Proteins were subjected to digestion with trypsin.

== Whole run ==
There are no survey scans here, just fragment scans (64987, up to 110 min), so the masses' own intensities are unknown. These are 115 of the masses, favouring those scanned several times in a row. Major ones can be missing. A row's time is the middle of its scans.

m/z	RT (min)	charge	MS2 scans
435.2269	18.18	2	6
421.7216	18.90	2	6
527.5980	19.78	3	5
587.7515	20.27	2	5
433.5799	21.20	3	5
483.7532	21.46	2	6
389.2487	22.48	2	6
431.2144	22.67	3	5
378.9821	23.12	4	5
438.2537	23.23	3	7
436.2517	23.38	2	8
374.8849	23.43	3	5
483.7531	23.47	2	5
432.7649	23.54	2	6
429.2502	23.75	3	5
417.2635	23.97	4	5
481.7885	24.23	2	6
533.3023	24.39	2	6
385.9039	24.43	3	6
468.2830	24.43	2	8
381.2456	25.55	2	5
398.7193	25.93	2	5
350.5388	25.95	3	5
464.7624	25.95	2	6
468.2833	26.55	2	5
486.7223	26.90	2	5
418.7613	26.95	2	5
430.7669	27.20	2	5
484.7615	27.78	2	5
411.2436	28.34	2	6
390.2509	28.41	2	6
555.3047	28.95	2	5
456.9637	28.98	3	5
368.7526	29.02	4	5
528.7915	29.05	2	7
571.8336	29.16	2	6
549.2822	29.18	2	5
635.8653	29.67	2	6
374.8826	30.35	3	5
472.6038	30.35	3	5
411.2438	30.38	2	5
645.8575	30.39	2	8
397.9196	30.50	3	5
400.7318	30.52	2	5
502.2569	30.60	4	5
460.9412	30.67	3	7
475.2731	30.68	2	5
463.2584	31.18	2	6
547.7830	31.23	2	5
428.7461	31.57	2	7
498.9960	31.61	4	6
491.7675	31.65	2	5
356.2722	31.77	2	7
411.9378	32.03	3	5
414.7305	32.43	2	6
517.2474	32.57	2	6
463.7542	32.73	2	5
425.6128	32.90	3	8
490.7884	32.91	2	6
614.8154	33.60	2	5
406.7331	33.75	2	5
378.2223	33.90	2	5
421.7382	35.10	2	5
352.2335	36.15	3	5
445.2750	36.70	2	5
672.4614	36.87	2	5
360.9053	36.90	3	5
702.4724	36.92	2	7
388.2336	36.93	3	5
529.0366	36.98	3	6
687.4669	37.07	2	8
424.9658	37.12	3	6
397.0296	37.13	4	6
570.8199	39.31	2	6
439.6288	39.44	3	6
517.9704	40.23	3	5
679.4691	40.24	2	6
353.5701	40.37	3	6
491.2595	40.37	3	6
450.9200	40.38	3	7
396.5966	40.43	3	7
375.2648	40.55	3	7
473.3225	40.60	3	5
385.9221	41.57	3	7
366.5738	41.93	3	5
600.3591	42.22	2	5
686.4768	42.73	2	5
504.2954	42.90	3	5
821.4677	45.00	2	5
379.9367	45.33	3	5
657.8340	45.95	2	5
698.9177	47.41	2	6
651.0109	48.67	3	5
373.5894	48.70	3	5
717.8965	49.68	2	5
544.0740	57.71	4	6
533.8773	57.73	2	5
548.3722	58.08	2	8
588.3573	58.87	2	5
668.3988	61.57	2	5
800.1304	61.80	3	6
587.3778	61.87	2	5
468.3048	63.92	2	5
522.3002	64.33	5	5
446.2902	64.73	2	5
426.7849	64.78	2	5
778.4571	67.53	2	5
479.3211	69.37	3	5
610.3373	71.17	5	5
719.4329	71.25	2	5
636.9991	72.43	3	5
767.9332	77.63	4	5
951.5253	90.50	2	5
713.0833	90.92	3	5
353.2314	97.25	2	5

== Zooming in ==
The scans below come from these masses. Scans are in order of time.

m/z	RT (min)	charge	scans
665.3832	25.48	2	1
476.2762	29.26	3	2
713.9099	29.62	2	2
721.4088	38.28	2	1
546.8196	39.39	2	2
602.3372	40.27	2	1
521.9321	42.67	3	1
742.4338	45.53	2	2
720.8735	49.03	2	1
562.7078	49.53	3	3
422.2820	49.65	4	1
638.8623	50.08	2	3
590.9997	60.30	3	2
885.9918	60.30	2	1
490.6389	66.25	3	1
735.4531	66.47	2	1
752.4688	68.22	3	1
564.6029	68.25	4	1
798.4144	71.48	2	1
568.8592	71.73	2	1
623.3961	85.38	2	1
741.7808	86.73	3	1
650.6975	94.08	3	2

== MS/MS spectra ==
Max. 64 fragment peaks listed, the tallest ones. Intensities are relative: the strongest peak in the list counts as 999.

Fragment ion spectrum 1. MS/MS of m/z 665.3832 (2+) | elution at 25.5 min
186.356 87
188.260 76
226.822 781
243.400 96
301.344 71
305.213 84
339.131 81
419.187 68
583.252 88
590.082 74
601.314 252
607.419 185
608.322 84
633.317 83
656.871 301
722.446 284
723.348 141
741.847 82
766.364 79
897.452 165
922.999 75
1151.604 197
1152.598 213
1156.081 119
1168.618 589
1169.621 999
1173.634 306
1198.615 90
Plausible peptides: none found

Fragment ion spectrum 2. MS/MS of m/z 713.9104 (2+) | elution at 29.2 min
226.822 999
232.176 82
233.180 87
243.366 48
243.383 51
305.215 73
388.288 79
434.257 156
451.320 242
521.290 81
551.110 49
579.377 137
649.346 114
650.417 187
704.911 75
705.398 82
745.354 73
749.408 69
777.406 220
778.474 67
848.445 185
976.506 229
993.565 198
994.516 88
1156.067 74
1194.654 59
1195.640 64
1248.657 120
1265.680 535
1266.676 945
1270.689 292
Plausible peptides:
  [TMTpro]-ESQQAQK[TMTpro], high
Matched peaks: 451.32 = y(1)+; 976.51 = b(6)+; 777.41 = b(4)+; 993.57 = y(6)+; 650.42 = y(3)+; 848.45 = b(5)+; 434.26 = b(1)+; 579.38 = y(2)+; 649.35 = b(3)+; 705.40 = p-NH3++; 521.29 = b(2)+; 704.91 = p-H2O++; 305.22 = whole tag; 749.41 = a(4)+; 778.47 = y(4)+

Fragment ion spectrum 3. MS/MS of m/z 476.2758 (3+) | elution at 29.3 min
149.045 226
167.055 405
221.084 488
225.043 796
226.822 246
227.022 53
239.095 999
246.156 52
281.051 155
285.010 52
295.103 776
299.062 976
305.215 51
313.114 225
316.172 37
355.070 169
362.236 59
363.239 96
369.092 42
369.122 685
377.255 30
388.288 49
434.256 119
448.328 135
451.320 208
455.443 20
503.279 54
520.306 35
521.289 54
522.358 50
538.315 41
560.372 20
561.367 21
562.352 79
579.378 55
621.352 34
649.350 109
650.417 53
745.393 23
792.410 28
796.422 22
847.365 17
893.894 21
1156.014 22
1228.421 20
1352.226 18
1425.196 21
Same neutral mass as scan 2, in a different charge state and at about the same time. Shared peaks include that scan's b(1)+, b(2)+, b(3)+, y(1)+, y(2)+ and y(3)+.
Plausible peptides:
  [TMTpro]-ESQQAQK[TMTpro], fairly high
Matched peaks: 451.32 = y(1)+; 434.26 = b(1)+; 649.35 = b(3)+; 562.35 = y(2)-NH3+; 579.38 = y(2)+; 503.28 = b(2)-H2O+; 521.29 = b(2)+; 650.42 = y(3)+; 305.22 = whole tag; 621.35 = a(3)+; 561.37 = y(2)-H2O+

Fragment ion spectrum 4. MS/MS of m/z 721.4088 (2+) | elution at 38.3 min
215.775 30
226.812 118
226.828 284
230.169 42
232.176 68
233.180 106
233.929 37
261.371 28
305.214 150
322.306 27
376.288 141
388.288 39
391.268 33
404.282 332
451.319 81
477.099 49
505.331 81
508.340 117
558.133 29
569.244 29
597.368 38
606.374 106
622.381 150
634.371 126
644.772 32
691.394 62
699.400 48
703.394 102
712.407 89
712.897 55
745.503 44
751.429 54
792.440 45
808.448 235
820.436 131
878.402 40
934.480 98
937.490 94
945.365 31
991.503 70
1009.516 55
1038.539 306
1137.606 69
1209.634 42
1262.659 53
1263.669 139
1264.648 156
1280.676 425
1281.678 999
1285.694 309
Plausible peptides:
  [TMTpro]-VTEGENGK[TMTpro], high
Matched peaks: 404.28 = b(1)+; 1038.54 = y(7)+; 808.45 = y(5)+; 305.21 = whole tag; 622.38 = y(3)+; 376.29 = a(1)+; 820.44 = b(5)+; 634.37 = b(3)+; 508.34 = y(2)+; 606.37 = a(3)+; 934.48 = b(6)+; 937.49 = y(6)+; 712.41 = p-H2O++; 505.33 = b(2)+; 451.32 = y(1)+; 991.50 = b(7)+; 691.39 = b(4)+; 712.90 = p-NH3++; 751.43 = y(4)+; 792.44 = a(5)+

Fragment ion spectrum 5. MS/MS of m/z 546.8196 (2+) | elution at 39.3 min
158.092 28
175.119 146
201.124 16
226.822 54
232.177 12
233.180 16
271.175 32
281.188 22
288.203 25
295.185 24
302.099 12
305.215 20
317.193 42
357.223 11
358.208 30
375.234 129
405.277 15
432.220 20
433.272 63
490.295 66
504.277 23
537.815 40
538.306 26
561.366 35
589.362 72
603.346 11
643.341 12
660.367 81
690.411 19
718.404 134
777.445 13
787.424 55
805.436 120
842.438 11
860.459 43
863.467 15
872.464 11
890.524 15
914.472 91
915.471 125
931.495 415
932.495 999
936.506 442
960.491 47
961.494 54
Plausible peptides:
  [TMTpro]-QGVESLR, high
Matched peaks: 175.12 = y(1)+; 718.40 = b(4)+; 375.23 = y(3)+; 805.44 = b(5)+; 660.37 = y(6)+; 589.36 = b(3)+; 490.30 = b(2)+; 433.27 = b(1)+; 787.42 = b(5)-H2O+; 537.82 = p-H2O++; 561.37 = a(3)+; 271.18 = y(2)-NH3+; 358.21 = y(3)-NH3+; 158.09 = y(1)-NH3+; 538.31 = p-NH3++; 288.20 = y(2)+; 504.28 = y(4)+; 305.22 = whole tag; 690.41 = a(4)+; 405.28 = a(1)+; 777.45 = a(5)+; 643.34 = y(6)-NH3+; 603.35 = y(5)+; 357.22 = y(3)-H2O+

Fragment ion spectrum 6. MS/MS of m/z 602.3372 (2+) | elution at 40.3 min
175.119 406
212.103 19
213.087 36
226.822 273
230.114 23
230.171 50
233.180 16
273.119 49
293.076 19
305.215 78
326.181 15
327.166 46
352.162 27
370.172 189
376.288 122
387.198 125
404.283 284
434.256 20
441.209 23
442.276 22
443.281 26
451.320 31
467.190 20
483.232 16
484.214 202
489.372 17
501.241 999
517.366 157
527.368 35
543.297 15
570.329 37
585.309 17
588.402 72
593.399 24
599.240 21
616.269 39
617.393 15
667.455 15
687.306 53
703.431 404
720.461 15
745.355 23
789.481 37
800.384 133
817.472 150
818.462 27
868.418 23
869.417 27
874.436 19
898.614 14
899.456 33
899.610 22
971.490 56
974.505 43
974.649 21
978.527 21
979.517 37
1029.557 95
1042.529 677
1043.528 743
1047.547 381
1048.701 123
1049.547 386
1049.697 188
Plausible peptides:
  [TMTpro]-VIADNPDR, high
Matched peaks: 501.24 = y(4)+; 175.12 = y(1)+; 703.43 = b(4)+; 404.28 = b(1)+; 484.21 = y(4)-NH3+; 370.17 = y(3)-NH3+; 517.37 = b(2)+; 817.47 = b(5)+; 800.38 = y(7)+; 387.20 = y(3)+; 376.29 = a(1)+; 1029.56 = b(7)+; 305.22 = whole tag; 588.40 = b(3)+; 687.31 = y(6)+; 273.12 = y(2)-NH3+; 616.27 = y(5)+; 789.48 = a(5)+; 213.09 = int. PD; 599.24 = y(5)-NH3+; 212.10 = int. NP; 489.37 = a(2)+; 483.23 = y(4)-H2O+

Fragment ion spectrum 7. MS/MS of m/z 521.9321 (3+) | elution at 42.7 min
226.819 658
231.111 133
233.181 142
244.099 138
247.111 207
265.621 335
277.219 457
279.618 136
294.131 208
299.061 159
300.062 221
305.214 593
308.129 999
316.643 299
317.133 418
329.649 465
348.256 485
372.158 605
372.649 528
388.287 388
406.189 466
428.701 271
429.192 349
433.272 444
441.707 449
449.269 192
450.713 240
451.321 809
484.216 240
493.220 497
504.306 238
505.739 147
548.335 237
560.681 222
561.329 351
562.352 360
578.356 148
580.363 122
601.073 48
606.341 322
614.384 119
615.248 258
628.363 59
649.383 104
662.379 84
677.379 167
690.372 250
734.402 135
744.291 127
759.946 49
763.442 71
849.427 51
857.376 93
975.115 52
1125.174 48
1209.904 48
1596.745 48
Plausible peptides: unidentified

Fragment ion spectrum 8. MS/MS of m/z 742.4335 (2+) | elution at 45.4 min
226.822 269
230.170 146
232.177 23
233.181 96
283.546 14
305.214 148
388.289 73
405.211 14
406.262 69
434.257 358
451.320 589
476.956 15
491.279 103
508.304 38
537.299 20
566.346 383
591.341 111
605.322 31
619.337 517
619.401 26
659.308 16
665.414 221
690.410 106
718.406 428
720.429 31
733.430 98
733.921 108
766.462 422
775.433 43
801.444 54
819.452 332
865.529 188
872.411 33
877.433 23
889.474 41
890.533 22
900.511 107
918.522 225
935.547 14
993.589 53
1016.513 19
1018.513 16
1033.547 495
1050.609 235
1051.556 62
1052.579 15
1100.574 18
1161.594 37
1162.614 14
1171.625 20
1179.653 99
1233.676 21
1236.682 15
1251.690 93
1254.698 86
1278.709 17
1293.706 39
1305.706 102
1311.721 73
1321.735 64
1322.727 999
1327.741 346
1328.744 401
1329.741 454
Plausible peptides:
  [TMTpro]-EGQVTVDK[TMTpro], high
Matched peaks: 451.32 = y(1)+; 619.34 = b(3)+; 1033.55 = b(7)+; 718.41 = b(4)+; 766.46 = y(4)+; 566.35 = y(2)+; 434.26 = b(1)+; 819.45 = b(5)+; 1050.61 = y(7)+; 918.52 = b(6)+; 665.41 = y(3)+; 865.53 = y(5)+; 305.21 = whole tag; 591.34 = a(3)+; 733.92 = p-NH3++; 900.51 = b(6)-H2O+; 690.41 = a(4)+; 491.28 = b(2)+; 733.43 = p-H2O++; 406.26 = a(1)+; 801.44 = b(5)-H2O+; 993.59 = y(6)+; 1016.51 = b(7)-NH3+

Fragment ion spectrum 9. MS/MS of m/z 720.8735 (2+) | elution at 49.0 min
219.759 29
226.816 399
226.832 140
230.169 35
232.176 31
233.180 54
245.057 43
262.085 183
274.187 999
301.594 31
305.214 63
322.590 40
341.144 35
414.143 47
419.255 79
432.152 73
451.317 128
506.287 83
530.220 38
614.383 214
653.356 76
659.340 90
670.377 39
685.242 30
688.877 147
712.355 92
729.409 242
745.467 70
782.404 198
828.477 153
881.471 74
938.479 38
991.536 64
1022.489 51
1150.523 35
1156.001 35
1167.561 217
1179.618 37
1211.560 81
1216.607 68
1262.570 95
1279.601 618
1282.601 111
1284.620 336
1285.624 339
Plausible peptides:
  [TMTpro]-NSFEVGNDVR, high
Matched peaks: 274.19 = y(2)+; 1167.56 = b(8)+; 782.40 = b(4)+; 712.36 = p-NH3++; 659.34 = y(6)+; 506.29 = b(2)+; 419.26 = b(1)+; 653.36 = b(3)+; 881.47 = b(5)+; 305.21 = whole tag; 1022.49 = y(9)+; 938.48 = b(6)+; 1150.52 = b(8)-NH3+

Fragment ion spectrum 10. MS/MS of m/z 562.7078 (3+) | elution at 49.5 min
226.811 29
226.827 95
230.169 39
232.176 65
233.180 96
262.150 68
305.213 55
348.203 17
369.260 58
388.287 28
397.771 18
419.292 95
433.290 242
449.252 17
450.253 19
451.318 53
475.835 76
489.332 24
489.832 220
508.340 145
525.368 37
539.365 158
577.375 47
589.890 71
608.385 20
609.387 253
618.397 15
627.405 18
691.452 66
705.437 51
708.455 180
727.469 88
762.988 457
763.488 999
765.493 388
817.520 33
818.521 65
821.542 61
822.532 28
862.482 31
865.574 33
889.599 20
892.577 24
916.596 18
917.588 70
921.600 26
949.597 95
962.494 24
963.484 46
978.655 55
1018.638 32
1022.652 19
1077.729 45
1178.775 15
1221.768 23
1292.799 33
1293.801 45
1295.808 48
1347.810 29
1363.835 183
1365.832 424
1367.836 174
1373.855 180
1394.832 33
Plausible peptides:
  [TMTpro]-K[TMTpro]GAIVTGK[TMTpro], high
Matched peaks: 609.39 = y(3)+; 433.29 = b(3)++; 489.83 = b(4)++; 708.46 = y(4)+; 539.37 = b(5)++; 508.34 = y(2)+; 949.60 = y(7)+; 589.89 = b(6)++; 821.54 = y(5)+; 369.26 = b(1)++; 978.66 = b(4)+; 305.21 = whole tag; 451.32 = y(1)+; 1077.73 = b(5)+; 865.57 = b(3)+; 892.58 = y(6)+; 397.77 = b(2)++; 1178.78 = b(6)+; 618.40 = b(7)++

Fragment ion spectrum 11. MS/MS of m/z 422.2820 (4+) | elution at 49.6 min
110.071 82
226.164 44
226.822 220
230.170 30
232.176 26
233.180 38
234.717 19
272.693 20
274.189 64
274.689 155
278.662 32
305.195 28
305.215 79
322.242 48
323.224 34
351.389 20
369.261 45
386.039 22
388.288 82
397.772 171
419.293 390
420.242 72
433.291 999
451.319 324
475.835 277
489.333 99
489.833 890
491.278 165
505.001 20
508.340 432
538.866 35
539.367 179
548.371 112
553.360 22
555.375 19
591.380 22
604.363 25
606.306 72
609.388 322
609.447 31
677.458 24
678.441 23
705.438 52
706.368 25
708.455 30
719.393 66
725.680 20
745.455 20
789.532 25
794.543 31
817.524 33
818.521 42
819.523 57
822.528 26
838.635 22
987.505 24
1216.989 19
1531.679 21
Same neutral mass as scan 10, at another charge and at about the same time. Shared peaks include that scan's b(2)++, b(3)++, b(4)++, b(5)++, y(1)+, y(2)+, y(3)+ and y(4)+.
Plausible peptides:
  [TMTpro]-K[TMTpro]GAIVTGK[TMTpro], high
Matched peaks: 433.29 = b(3)++; 489.83 = b(4)++; 508.34 = y(2)+; 451.32 = y(1)+; 609.39 = y(3)+; 539.37 = b(5)++; 397.77 = b(2)++; 305.22 = whole tag; 369.26 = b(1)++; 226.16 = y(1)++; 794.54 = b(2)+; 708.46 = y(4)+; 305.20 = y(3)++; 591.38 = y(3)-H2O+

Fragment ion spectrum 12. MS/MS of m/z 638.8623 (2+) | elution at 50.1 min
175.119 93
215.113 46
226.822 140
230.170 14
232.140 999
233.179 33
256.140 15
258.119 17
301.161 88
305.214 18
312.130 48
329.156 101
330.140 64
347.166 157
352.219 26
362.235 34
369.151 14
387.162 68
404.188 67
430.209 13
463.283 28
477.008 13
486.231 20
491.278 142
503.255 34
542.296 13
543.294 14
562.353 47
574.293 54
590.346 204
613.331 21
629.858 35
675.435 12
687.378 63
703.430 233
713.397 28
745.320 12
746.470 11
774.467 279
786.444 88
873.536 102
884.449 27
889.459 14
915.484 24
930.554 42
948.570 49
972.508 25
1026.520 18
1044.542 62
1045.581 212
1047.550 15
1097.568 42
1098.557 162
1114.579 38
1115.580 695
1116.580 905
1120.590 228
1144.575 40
Plausible peptides: no reliable match

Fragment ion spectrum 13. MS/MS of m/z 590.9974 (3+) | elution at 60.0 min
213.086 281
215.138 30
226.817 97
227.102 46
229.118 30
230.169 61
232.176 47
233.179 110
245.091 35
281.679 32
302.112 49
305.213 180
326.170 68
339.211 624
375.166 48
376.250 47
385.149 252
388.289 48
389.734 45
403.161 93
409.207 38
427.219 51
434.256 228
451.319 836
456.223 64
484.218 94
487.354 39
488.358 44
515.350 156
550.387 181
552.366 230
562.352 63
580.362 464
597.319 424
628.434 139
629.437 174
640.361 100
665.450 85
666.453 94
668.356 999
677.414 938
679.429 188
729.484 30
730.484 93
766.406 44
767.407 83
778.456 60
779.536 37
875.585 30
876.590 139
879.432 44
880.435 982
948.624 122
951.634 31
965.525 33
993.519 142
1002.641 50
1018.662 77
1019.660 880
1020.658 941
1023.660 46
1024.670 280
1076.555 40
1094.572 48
Plausible peptides:
  [TMTpro]-EYAPDLTPEK[TMTpro], high
Matched peaks: 668.36 = b(3)+; 880.44 = b(5)+; 677.41 = y(3)+; 451.32 = y(1)+; 339.21 = y(3)++; 580.36 = y(2)+; 597.32 = b(2)+; 213.09 = int. PD; 434.26 = b(1)+; 305.21 = whole tag; 993.52 = b(6)+; 640.36 = a(3)+; 326.17 = int. PDL; 562.35 = y(2)-H2O+; 778.46 = y(4)+; 427.22 = int. PDLT; 1094.57 = b(7)+; 227.10 = int. PE; 389.73 = y(4)++; 1076.56 = b(7)-H2O+; 965.53 = a(6)+; 281.68 = y(2)-H2O++; 229.12 = int. DL; 215.14 = int. LT

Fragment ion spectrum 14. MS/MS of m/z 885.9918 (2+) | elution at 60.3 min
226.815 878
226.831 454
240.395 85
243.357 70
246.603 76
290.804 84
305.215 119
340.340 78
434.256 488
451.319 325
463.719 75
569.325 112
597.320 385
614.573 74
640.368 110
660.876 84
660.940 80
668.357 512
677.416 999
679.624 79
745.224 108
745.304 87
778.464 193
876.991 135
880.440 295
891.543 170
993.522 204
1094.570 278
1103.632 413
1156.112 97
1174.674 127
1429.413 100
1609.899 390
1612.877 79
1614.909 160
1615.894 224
Same neutral mass as scan 13, at another charge and at about the same time. The peaks in common include scan 13's b(2)+, b(3)+, b(5)+, b(6)+, b(7)+, y(1)+, y(3)+ and y(4)+.
Plausible peptides:
  [TMTpro]-EYAPDLTPEK[TMTpro], high
Matched peaks: 677.42 = y(3)+; 668.36 = b(3)+; 434.26 = b(1)+; 1103.63 = y(7)+; 597.32 = b(2)+; 451.32 = y(1)+; 880.44 = b(5)+; 1094.57 = b(7)+; 993.52 = b(6)+; 778.46 = y(4)+; 891.54 = y(5)+; 876.99 = p-H2O++; 1174.67 = y(8)+; 305.22 = whole tag; 569.33 = a(2)+; 640.37 = a(3)+

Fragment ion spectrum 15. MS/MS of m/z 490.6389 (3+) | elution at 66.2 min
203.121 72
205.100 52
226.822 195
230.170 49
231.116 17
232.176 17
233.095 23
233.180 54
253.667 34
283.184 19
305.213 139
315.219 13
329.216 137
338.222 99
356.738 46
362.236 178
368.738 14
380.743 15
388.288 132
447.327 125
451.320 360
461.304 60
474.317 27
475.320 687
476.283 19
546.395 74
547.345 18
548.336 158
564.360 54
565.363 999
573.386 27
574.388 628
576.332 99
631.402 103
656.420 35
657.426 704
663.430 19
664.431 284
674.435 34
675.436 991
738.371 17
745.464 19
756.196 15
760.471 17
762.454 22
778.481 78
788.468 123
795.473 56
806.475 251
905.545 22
Plausible peptides:
  [TMTpro]-GLVTMVNK[TMTpro], high
Matched peaks: 565.36 = y(2)+; 675.44 = b(4)+; 657.43 = b(4)-H2O+; 475.32 = b(2)+; 574.39 = b(3)+; 451.32 = y(1)+; 664.43 = y(3)+; 806.48 = b(5)+; 362.24 = b(1)+; 548.34 = y(2)-NH3+; 305.21 = whole tag; 447.33 = a(2)+; 788.47 = b(5)-H2O+; 778.48 = a(5)+; 546.40 = a(3)+; 203.12 = int. MV-CO; 795.47 = y(4)+; 205.10 = int. TM-CO; 233.10 = int. TM; 905.55 = b(6)+; 283.18 = y(2)++; 231.12 = int. MV

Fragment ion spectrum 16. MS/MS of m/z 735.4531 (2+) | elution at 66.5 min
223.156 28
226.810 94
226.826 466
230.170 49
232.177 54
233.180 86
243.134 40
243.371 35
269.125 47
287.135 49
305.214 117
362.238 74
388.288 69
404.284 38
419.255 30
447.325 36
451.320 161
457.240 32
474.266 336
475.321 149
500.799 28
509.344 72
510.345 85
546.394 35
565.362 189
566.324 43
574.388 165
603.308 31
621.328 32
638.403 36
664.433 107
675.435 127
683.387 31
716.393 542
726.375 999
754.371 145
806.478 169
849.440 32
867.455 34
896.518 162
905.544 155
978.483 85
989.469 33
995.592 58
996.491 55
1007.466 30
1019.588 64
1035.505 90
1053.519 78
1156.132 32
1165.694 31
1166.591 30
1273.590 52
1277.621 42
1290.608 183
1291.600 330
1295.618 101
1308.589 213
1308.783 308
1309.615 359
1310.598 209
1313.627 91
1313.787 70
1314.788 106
The same neutral mass as scan 15, at another charge and at about the same time. Shared peaks include that scan's b(2)+, b(3)+, b(4)+, b(5)+, b(6)+, y(1)+, y(2)+ and y(3)+.
Plausible peptides:
  [TMTpro]-GLVTMVNK[TMTpro], high
Matched peaks: 565.36 = y(2)+; 806.48 = b(5)+; 574.39 = b(3)+; 896.52 = y(5)+; 451.32 = y(1)+; 905.54 = b(6)+; 475.32 = b(2)+; 675.44 = b(4)+; 305.21 = whole tag; 664.43 = y(3)+; 362.24 = b(1)+; 1019.59 = b(7)+; 995.59 = y(6)+; 447.33 = a(2)+; 546.39 = a(3)+

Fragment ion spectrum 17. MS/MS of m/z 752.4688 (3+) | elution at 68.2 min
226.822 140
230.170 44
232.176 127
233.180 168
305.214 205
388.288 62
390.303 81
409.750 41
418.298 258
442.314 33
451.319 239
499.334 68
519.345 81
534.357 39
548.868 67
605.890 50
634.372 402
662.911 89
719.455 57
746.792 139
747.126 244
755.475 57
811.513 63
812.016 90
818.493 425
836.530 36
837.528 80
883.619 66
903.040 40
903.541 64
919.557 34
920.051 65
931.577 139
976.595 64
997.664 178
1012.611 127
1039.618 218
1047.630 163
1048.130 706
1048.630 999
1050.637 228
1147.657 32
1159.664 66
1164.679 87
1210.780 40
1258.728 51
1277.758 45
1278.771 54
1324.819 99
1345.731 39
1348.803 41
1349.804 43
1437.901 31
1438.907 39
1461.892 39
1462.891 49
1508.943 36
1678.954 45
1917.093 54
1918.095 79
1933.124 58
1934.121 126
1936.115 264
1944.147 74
Plausible peptides:
  [TMTpro]-LTDLAINNVNK[TMTpro]K[TMTpro], low
  [TMTpro]-LTDLALNNVNK[TMTpro]K[TMTpro], low
The I/L forms fit the peaks equally well.
Matched peaks (first sequence): 818.49 = b(5)+; 634.37 = b(3)+; 418.30 = b(1)+; 747.13 = p-NH3+++ 13C; 451.32 = y(1)+; 305.21 = whole tag; 997.66 = y(3)+; 746.79 = p-NH3+++; 931.58 = b(6)+; 1324.82 = y(6)+; 812.02 = y(9)++ 13C; 662.91 = y(6)++; 390.30 = a(1)+; 519.35 = b(2)+; 499.33 = y(3)++; 548.87 = y(4)++; 1159.66 = b(8)+; 883.62 = y(2)+; 920.05 = y(11)++ 13C; 903.54 = b(11)++ 13C; 811.51 = y(9)++; 719.46 = y(7)++; 1258.73 = b(9)+; 605.89 = y(5)++; 903.04 = b(11)++; 1210.78 = y(5)+; 1438.91 = y(7)+ 13C; 1508.94 = y(8)+; 919.56 = y(11)++; 442.31 = y(2)++; 1437.90 = y(7)+

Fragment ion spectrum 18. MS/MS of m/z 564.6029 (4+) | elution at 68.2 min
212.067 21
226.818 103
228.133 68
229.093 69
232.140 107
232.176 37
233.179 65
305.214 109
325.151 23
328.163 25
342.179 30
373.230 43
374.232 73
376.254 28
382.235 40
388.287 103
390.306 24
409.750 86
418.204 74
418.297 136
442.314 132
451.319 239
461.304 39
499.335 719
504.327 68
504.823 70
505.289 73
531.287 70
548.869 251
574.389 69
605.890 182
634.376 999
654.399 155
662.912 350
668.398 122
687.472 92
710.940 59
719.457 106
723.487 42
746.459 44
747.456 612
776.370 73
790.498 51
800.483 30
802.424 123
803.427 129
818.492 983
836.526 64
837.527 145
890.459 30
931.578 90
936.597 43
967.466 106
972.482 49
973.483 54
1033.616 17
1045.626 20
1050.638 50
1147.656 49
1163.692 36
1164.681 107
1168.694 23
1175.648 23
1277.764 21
Plausible peptides:
  [TMTpro]-LTDLAINNVNK[TMTpro]K[TMTpro], low
  [TMTpro]-LTDLALNNVNK[TMTpro]K[TMTpro], low
The I/L forms fit the peaks equally well.
Matched peaks (first sequence): 634.38 = b(3)+; 818.49 = b(5)+; 499.34 = y(3)++; 747.46 = b(4)+; 662.91 = y(6)++; 548.87 = y(4)++; 451.32 = y(1)+; 605.89 = y(5)++; 654.40 = y(6)-NH3++; 418.30 = b(1)+; 442.31 = y(2)++; 305.21 = whole tag; 719.46 = y(7)++; 931.58 = b(6)+; 229.09 = int. NN; 228.13 = int. IN; 710.94 = y(7)-NH3++; 790.50 = a(5)+; 746.46 = y(8)-NH3++; 800.48 = b(5)-H2O+; 342.18 = int. INN; 328.16 = int. NNV; 390.31 = a(1)+; 1045.63 = b(7)+
Further peaks fit a co-eluting peptide: [TMTpro]-AEEPALNMLADGR, 3+, precursor 564.30. Ions: 232.14 = y(2)+; 418.20 = y(4)+; 505.29 = b(2)+; 531.29 = y(5)+; 776.37 = y(7)+; 802.42 = b(5)+

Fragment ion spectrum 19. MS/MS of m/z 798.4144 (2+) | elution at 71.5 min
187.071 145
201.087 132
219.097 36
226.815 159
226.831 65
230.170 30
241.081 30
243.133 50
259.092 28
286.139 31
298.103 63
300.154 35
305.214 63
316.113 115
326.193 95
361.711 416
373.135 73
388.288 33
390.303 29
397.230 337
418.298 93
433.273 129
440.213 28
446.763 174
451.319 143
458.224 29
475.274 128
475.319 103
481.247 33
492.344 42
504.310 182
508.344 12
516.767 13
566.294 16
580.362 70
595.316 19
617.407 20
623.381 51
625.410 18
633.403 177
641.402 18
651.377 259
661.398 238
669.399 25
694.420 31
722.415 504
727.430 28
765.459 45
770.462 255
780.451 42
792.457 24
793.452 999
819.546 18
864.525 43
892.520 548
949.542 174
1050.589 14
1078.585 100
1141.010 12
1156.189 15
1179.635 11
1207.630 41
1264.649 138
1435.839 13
Plausible peptides:
  [TMTpro]-QAFAAVGEEGLEA, high
Matched peaks: 793.45 = b(5)+; 892.52 = b(6)+; 722.42 = b(4)+; 651.38 = b(3)+; 504.31 = b(2)+; 949.54 = b(7)+; 187.07 = int. GE; 1264.65 = b(10)+; 201.09 = y(2)-H2O+; 433.27 = b(1)+; 316.11 = int. GEE; 1078.59 = b(8)+; 373.14 = int. GEEG; 298.10 = int. GEE-H2O; 305.21 = whole tag; 623.38 = a(3)+; 243.13 = int. LE; 765.46 = a(5)+; 864.53 = a(6)+; 1207.63 = b(9)+; 219.10 = y(2)+; 300.15 = int. EGL; 694.42 = a(4)+; 286.14 = int. VGE; 241.08 = int. EE-H2O; 259.09 = int. EE; 1050.59 = a(8)+; 1179.64 = a(9)+

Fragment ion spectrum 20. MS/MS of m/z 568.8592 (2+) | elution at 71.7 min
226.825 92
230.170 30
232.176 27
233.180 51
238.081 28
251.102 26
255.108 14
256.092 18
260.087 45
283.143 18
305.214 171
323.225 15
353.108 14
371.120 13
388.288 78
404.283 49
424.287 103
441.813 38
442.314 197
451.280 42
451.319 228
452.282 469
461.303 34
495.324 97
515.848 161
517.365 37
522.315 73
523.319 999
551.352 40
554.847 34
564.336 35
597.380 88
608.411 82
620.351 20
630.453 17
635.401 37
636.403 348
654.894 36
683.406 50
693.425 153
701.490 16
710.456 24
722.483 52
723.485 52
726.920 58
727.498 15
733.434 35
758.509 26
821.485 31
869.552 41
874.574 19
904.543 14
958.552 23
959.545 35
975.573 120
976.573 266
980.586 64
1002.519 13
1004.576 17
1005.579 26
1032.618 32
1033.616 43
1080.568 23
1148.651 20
Plausible peptides:
  [TMTpro]-VIIAGFGR, medium
Matched peaks: 305.21 = whole tag; 404.28 = b(1)+; 517.37 = b(2)+; 733.43 = y(7)+; 758.51 = b(5)+; 620.35 = y(6)+; 630.45 = b(3)+; 701.49 = b(4)+
Further peaks fit a co-eluting peptide: [TMTpro]-FAIGQSGDYFK[TMTpro]K[TMTpro], 4+, precursor 569.08. Ions: 451.32 = y(1)+; 523.32 = b(2)+; 636.40 = b(3)+; 693.43 = b(4)+; 821.49 = b(5)+; 1080.57 = b(8)+

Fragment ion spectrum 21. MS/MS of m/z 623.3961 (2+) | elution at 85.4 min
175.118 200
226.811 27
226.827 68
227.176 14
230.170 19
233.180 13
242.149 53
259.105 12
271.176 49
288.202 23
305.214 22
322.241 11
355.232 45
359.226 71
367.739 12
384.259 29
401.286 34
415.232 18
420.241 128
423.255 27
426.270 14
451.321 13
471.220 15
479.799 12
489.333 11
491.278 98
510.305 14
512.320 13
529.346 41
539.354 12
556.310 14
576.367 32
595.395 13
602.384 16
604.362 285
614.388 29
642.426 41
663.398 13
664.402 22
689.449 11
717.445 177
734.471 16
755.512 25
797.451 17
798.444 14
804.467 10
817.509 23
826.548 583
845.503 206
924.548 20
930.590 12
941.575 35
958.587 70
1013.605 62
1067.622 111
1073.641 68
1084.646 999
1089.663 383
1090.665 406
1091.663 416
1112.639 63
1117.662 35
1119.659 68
Plausible peptides:
  [TMTpro]-DAILQLLR, high
Matched peaks: 826.55 = y(7)+; 604.36 = b(3)+; 845.50 = b(5)+; 175.12 = y(1)+; 717.45 = b(4)+; 420.24 = b(1)+; 491.28 = b(2)+; 958.59 = b(6)+; 271.18 = y(2)-NH3+; 355.23 = int. ILQ; 529.35 = y(4)+; 642.43 = y(5)+; 401.29 = y(3)+; 576.37 = a(3)+; 614.39 = p-H2O++; 384.26 = y(3)-NH3+; 755.51 = y(6)+; 288.20 = y(2)+; 817.51 = a(5)+; 305.21 = whole tag; 426.27 = int. AILQ; 512.32 = y(4)-NH3+; 930.59 = a(6)+; 689.45 = a(4)+

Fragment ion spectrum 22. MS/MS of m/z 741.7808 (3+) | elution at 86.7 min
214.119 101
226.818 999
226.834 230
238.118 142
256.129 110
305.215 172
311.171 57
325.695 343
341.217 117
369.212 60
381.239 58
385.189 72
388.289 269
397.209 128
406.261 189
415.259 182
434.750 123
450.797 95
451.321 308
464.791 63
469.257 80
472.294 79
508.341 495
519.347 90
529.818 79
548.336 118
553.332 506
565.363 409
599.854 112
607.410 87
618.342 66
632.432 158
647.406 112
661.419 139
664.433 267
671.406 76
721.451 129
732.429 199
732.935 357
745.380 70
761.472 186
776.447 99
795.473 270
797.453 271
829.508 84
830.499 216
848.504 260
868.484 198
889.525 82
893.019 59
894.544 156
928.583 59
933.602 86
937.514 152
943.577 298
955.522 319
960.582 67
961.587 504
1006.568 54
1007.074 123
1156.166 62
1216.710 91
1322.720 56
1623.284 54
Plausible peptides:
  [TMTpro]-TIIESLPTGIVMVNK[TMTpro], high
Matched peaks: 961.59 = b(6)+; 565.36 = y(2)+; 451.32 = y(1)+; 943.58 = b(6)-H2O+; 795.47 = y(4)+; 664.43 = y(3)+; 848.50 = b(5)+; 830.50 = b(5)-H2O+; 406.26 = b(1)+; 761.47 = b(4)+; 305.22 = whole tag; 632.43 = b(3)+; 894.54 = y(5)+; 238.12 = int. PTG-H2O; 548.34 = y(2)-NH3+; 647.41 = y(3)-NH3+; 256.13 = int. PTG; 1216.71 = b(9)+; 519.35 = b(2)+; 369.21 = int. LPTG

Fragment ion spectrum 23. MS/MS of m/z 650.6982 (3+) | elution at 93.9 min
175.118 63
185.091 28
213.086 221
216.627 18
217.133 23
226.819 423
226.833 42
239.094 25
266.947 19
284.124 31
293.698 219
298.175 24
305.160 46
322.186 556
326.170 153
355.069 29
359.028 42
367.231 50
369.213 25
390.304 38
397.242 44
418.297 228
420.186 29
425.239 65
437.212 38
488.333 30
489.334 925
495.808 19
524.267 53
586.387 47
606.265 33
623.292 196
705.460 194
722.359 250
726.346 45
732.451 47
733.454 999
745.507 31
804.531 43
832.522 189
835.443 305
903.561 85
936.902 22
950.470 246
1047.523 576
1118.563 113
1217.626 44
Plausible peptides:
  [TMTpro]-LAPFVAPDIVWDFR, high
Matched peaks: 733.45 = b(4)+; 489.33 = b(2)+; 1047.52 = y(8)+; 322.19 = y(2)+; 835.44 = y(6)+; 722.36 = y(5)+; 950.47 = y(7)+; 418.30 = b(1)+; 213.09 = int. PD; 623.29 = y(4)+; 705.46 = a(4)+; 832.52 = b(5)+; 326.17 = int. PDI; 1118.56 = y(9)+; 903.56 = b(6)+; 425.24 = int. PDIV; 175.12 = y(1)+; 524.27 = y(8)++; 586.39 = b(3)+; 305.16 = y(2)-NH3+; 726.35 = int. PDIVWD; 1217.63 = y(10)+; 804.53 = a(5)+; 390.30 = a(1)+; 437.21 = y(3)+; 606.27 = y(4)-NH3+; 284.12 = int. APD; 420.19 = y(3)-NH3+; 185.09 = int. PD-CO

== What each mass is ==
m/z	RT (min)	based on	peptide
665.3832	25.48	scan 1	unknown
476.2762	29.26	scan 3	[TMTpro]-ESQQAQK[TMTpro]
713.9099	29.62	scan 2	[TMTpro]-ESQQAQK[TMTpro]
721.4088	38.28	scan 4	[TMTpro]-VTEGENGK[TMTpro]
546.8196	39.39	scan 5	[TMTpro]-QGVESLR
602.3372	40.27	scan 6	[TMTpro]-VIADNPDR
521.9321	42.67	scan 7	unknown
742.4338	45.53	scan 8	[TMTpro]-EGQVTVDK[TMTpro]
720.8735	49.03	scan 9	[TMTpro]-NSFEVGNDVR
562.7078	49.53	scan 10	[TMTpro]-K[TMTpro]GAIVTGK[TMTpro]
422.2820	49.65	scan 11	[TMTpro]-K[TMTpro]GAIVTGK[TMTpro]
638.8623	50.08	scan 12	unknown
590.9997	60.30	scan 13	[TMTpro]-EYAPDLTPEK[TMTpro]
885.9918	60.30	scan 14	[TMTpro]-EYAPDLTPEK[TMTpro]
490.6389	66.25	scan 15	[TMTpro]-GLVTMVNK[TMTpro]
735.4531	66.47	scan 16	[TMTpro]-GLVTMVNK[TMTpro]
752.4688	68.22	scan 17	[TMTpro]-LTDLAINNVNK[TMTpro]K[TMTpro] (I or L uncertain)
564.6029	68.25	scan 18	[TMTpro]-LTDLAINNVNK[TMTpro]K[TMTpro] (I or L uncertain)
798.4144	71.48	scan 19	[TMTpro]-QAFAAVGEEGLEA
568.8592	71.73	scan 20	[TMTpro]-VIIAGFGR (uncertain)
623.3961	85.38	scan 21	[TMTpro]-DAILQLLR
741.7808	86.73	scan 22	[TMTpro]-TIIESLPTGIVMVNK[TMTpro]
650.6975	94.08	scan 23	[TMTpro]-LAPFVAPDIVWDFR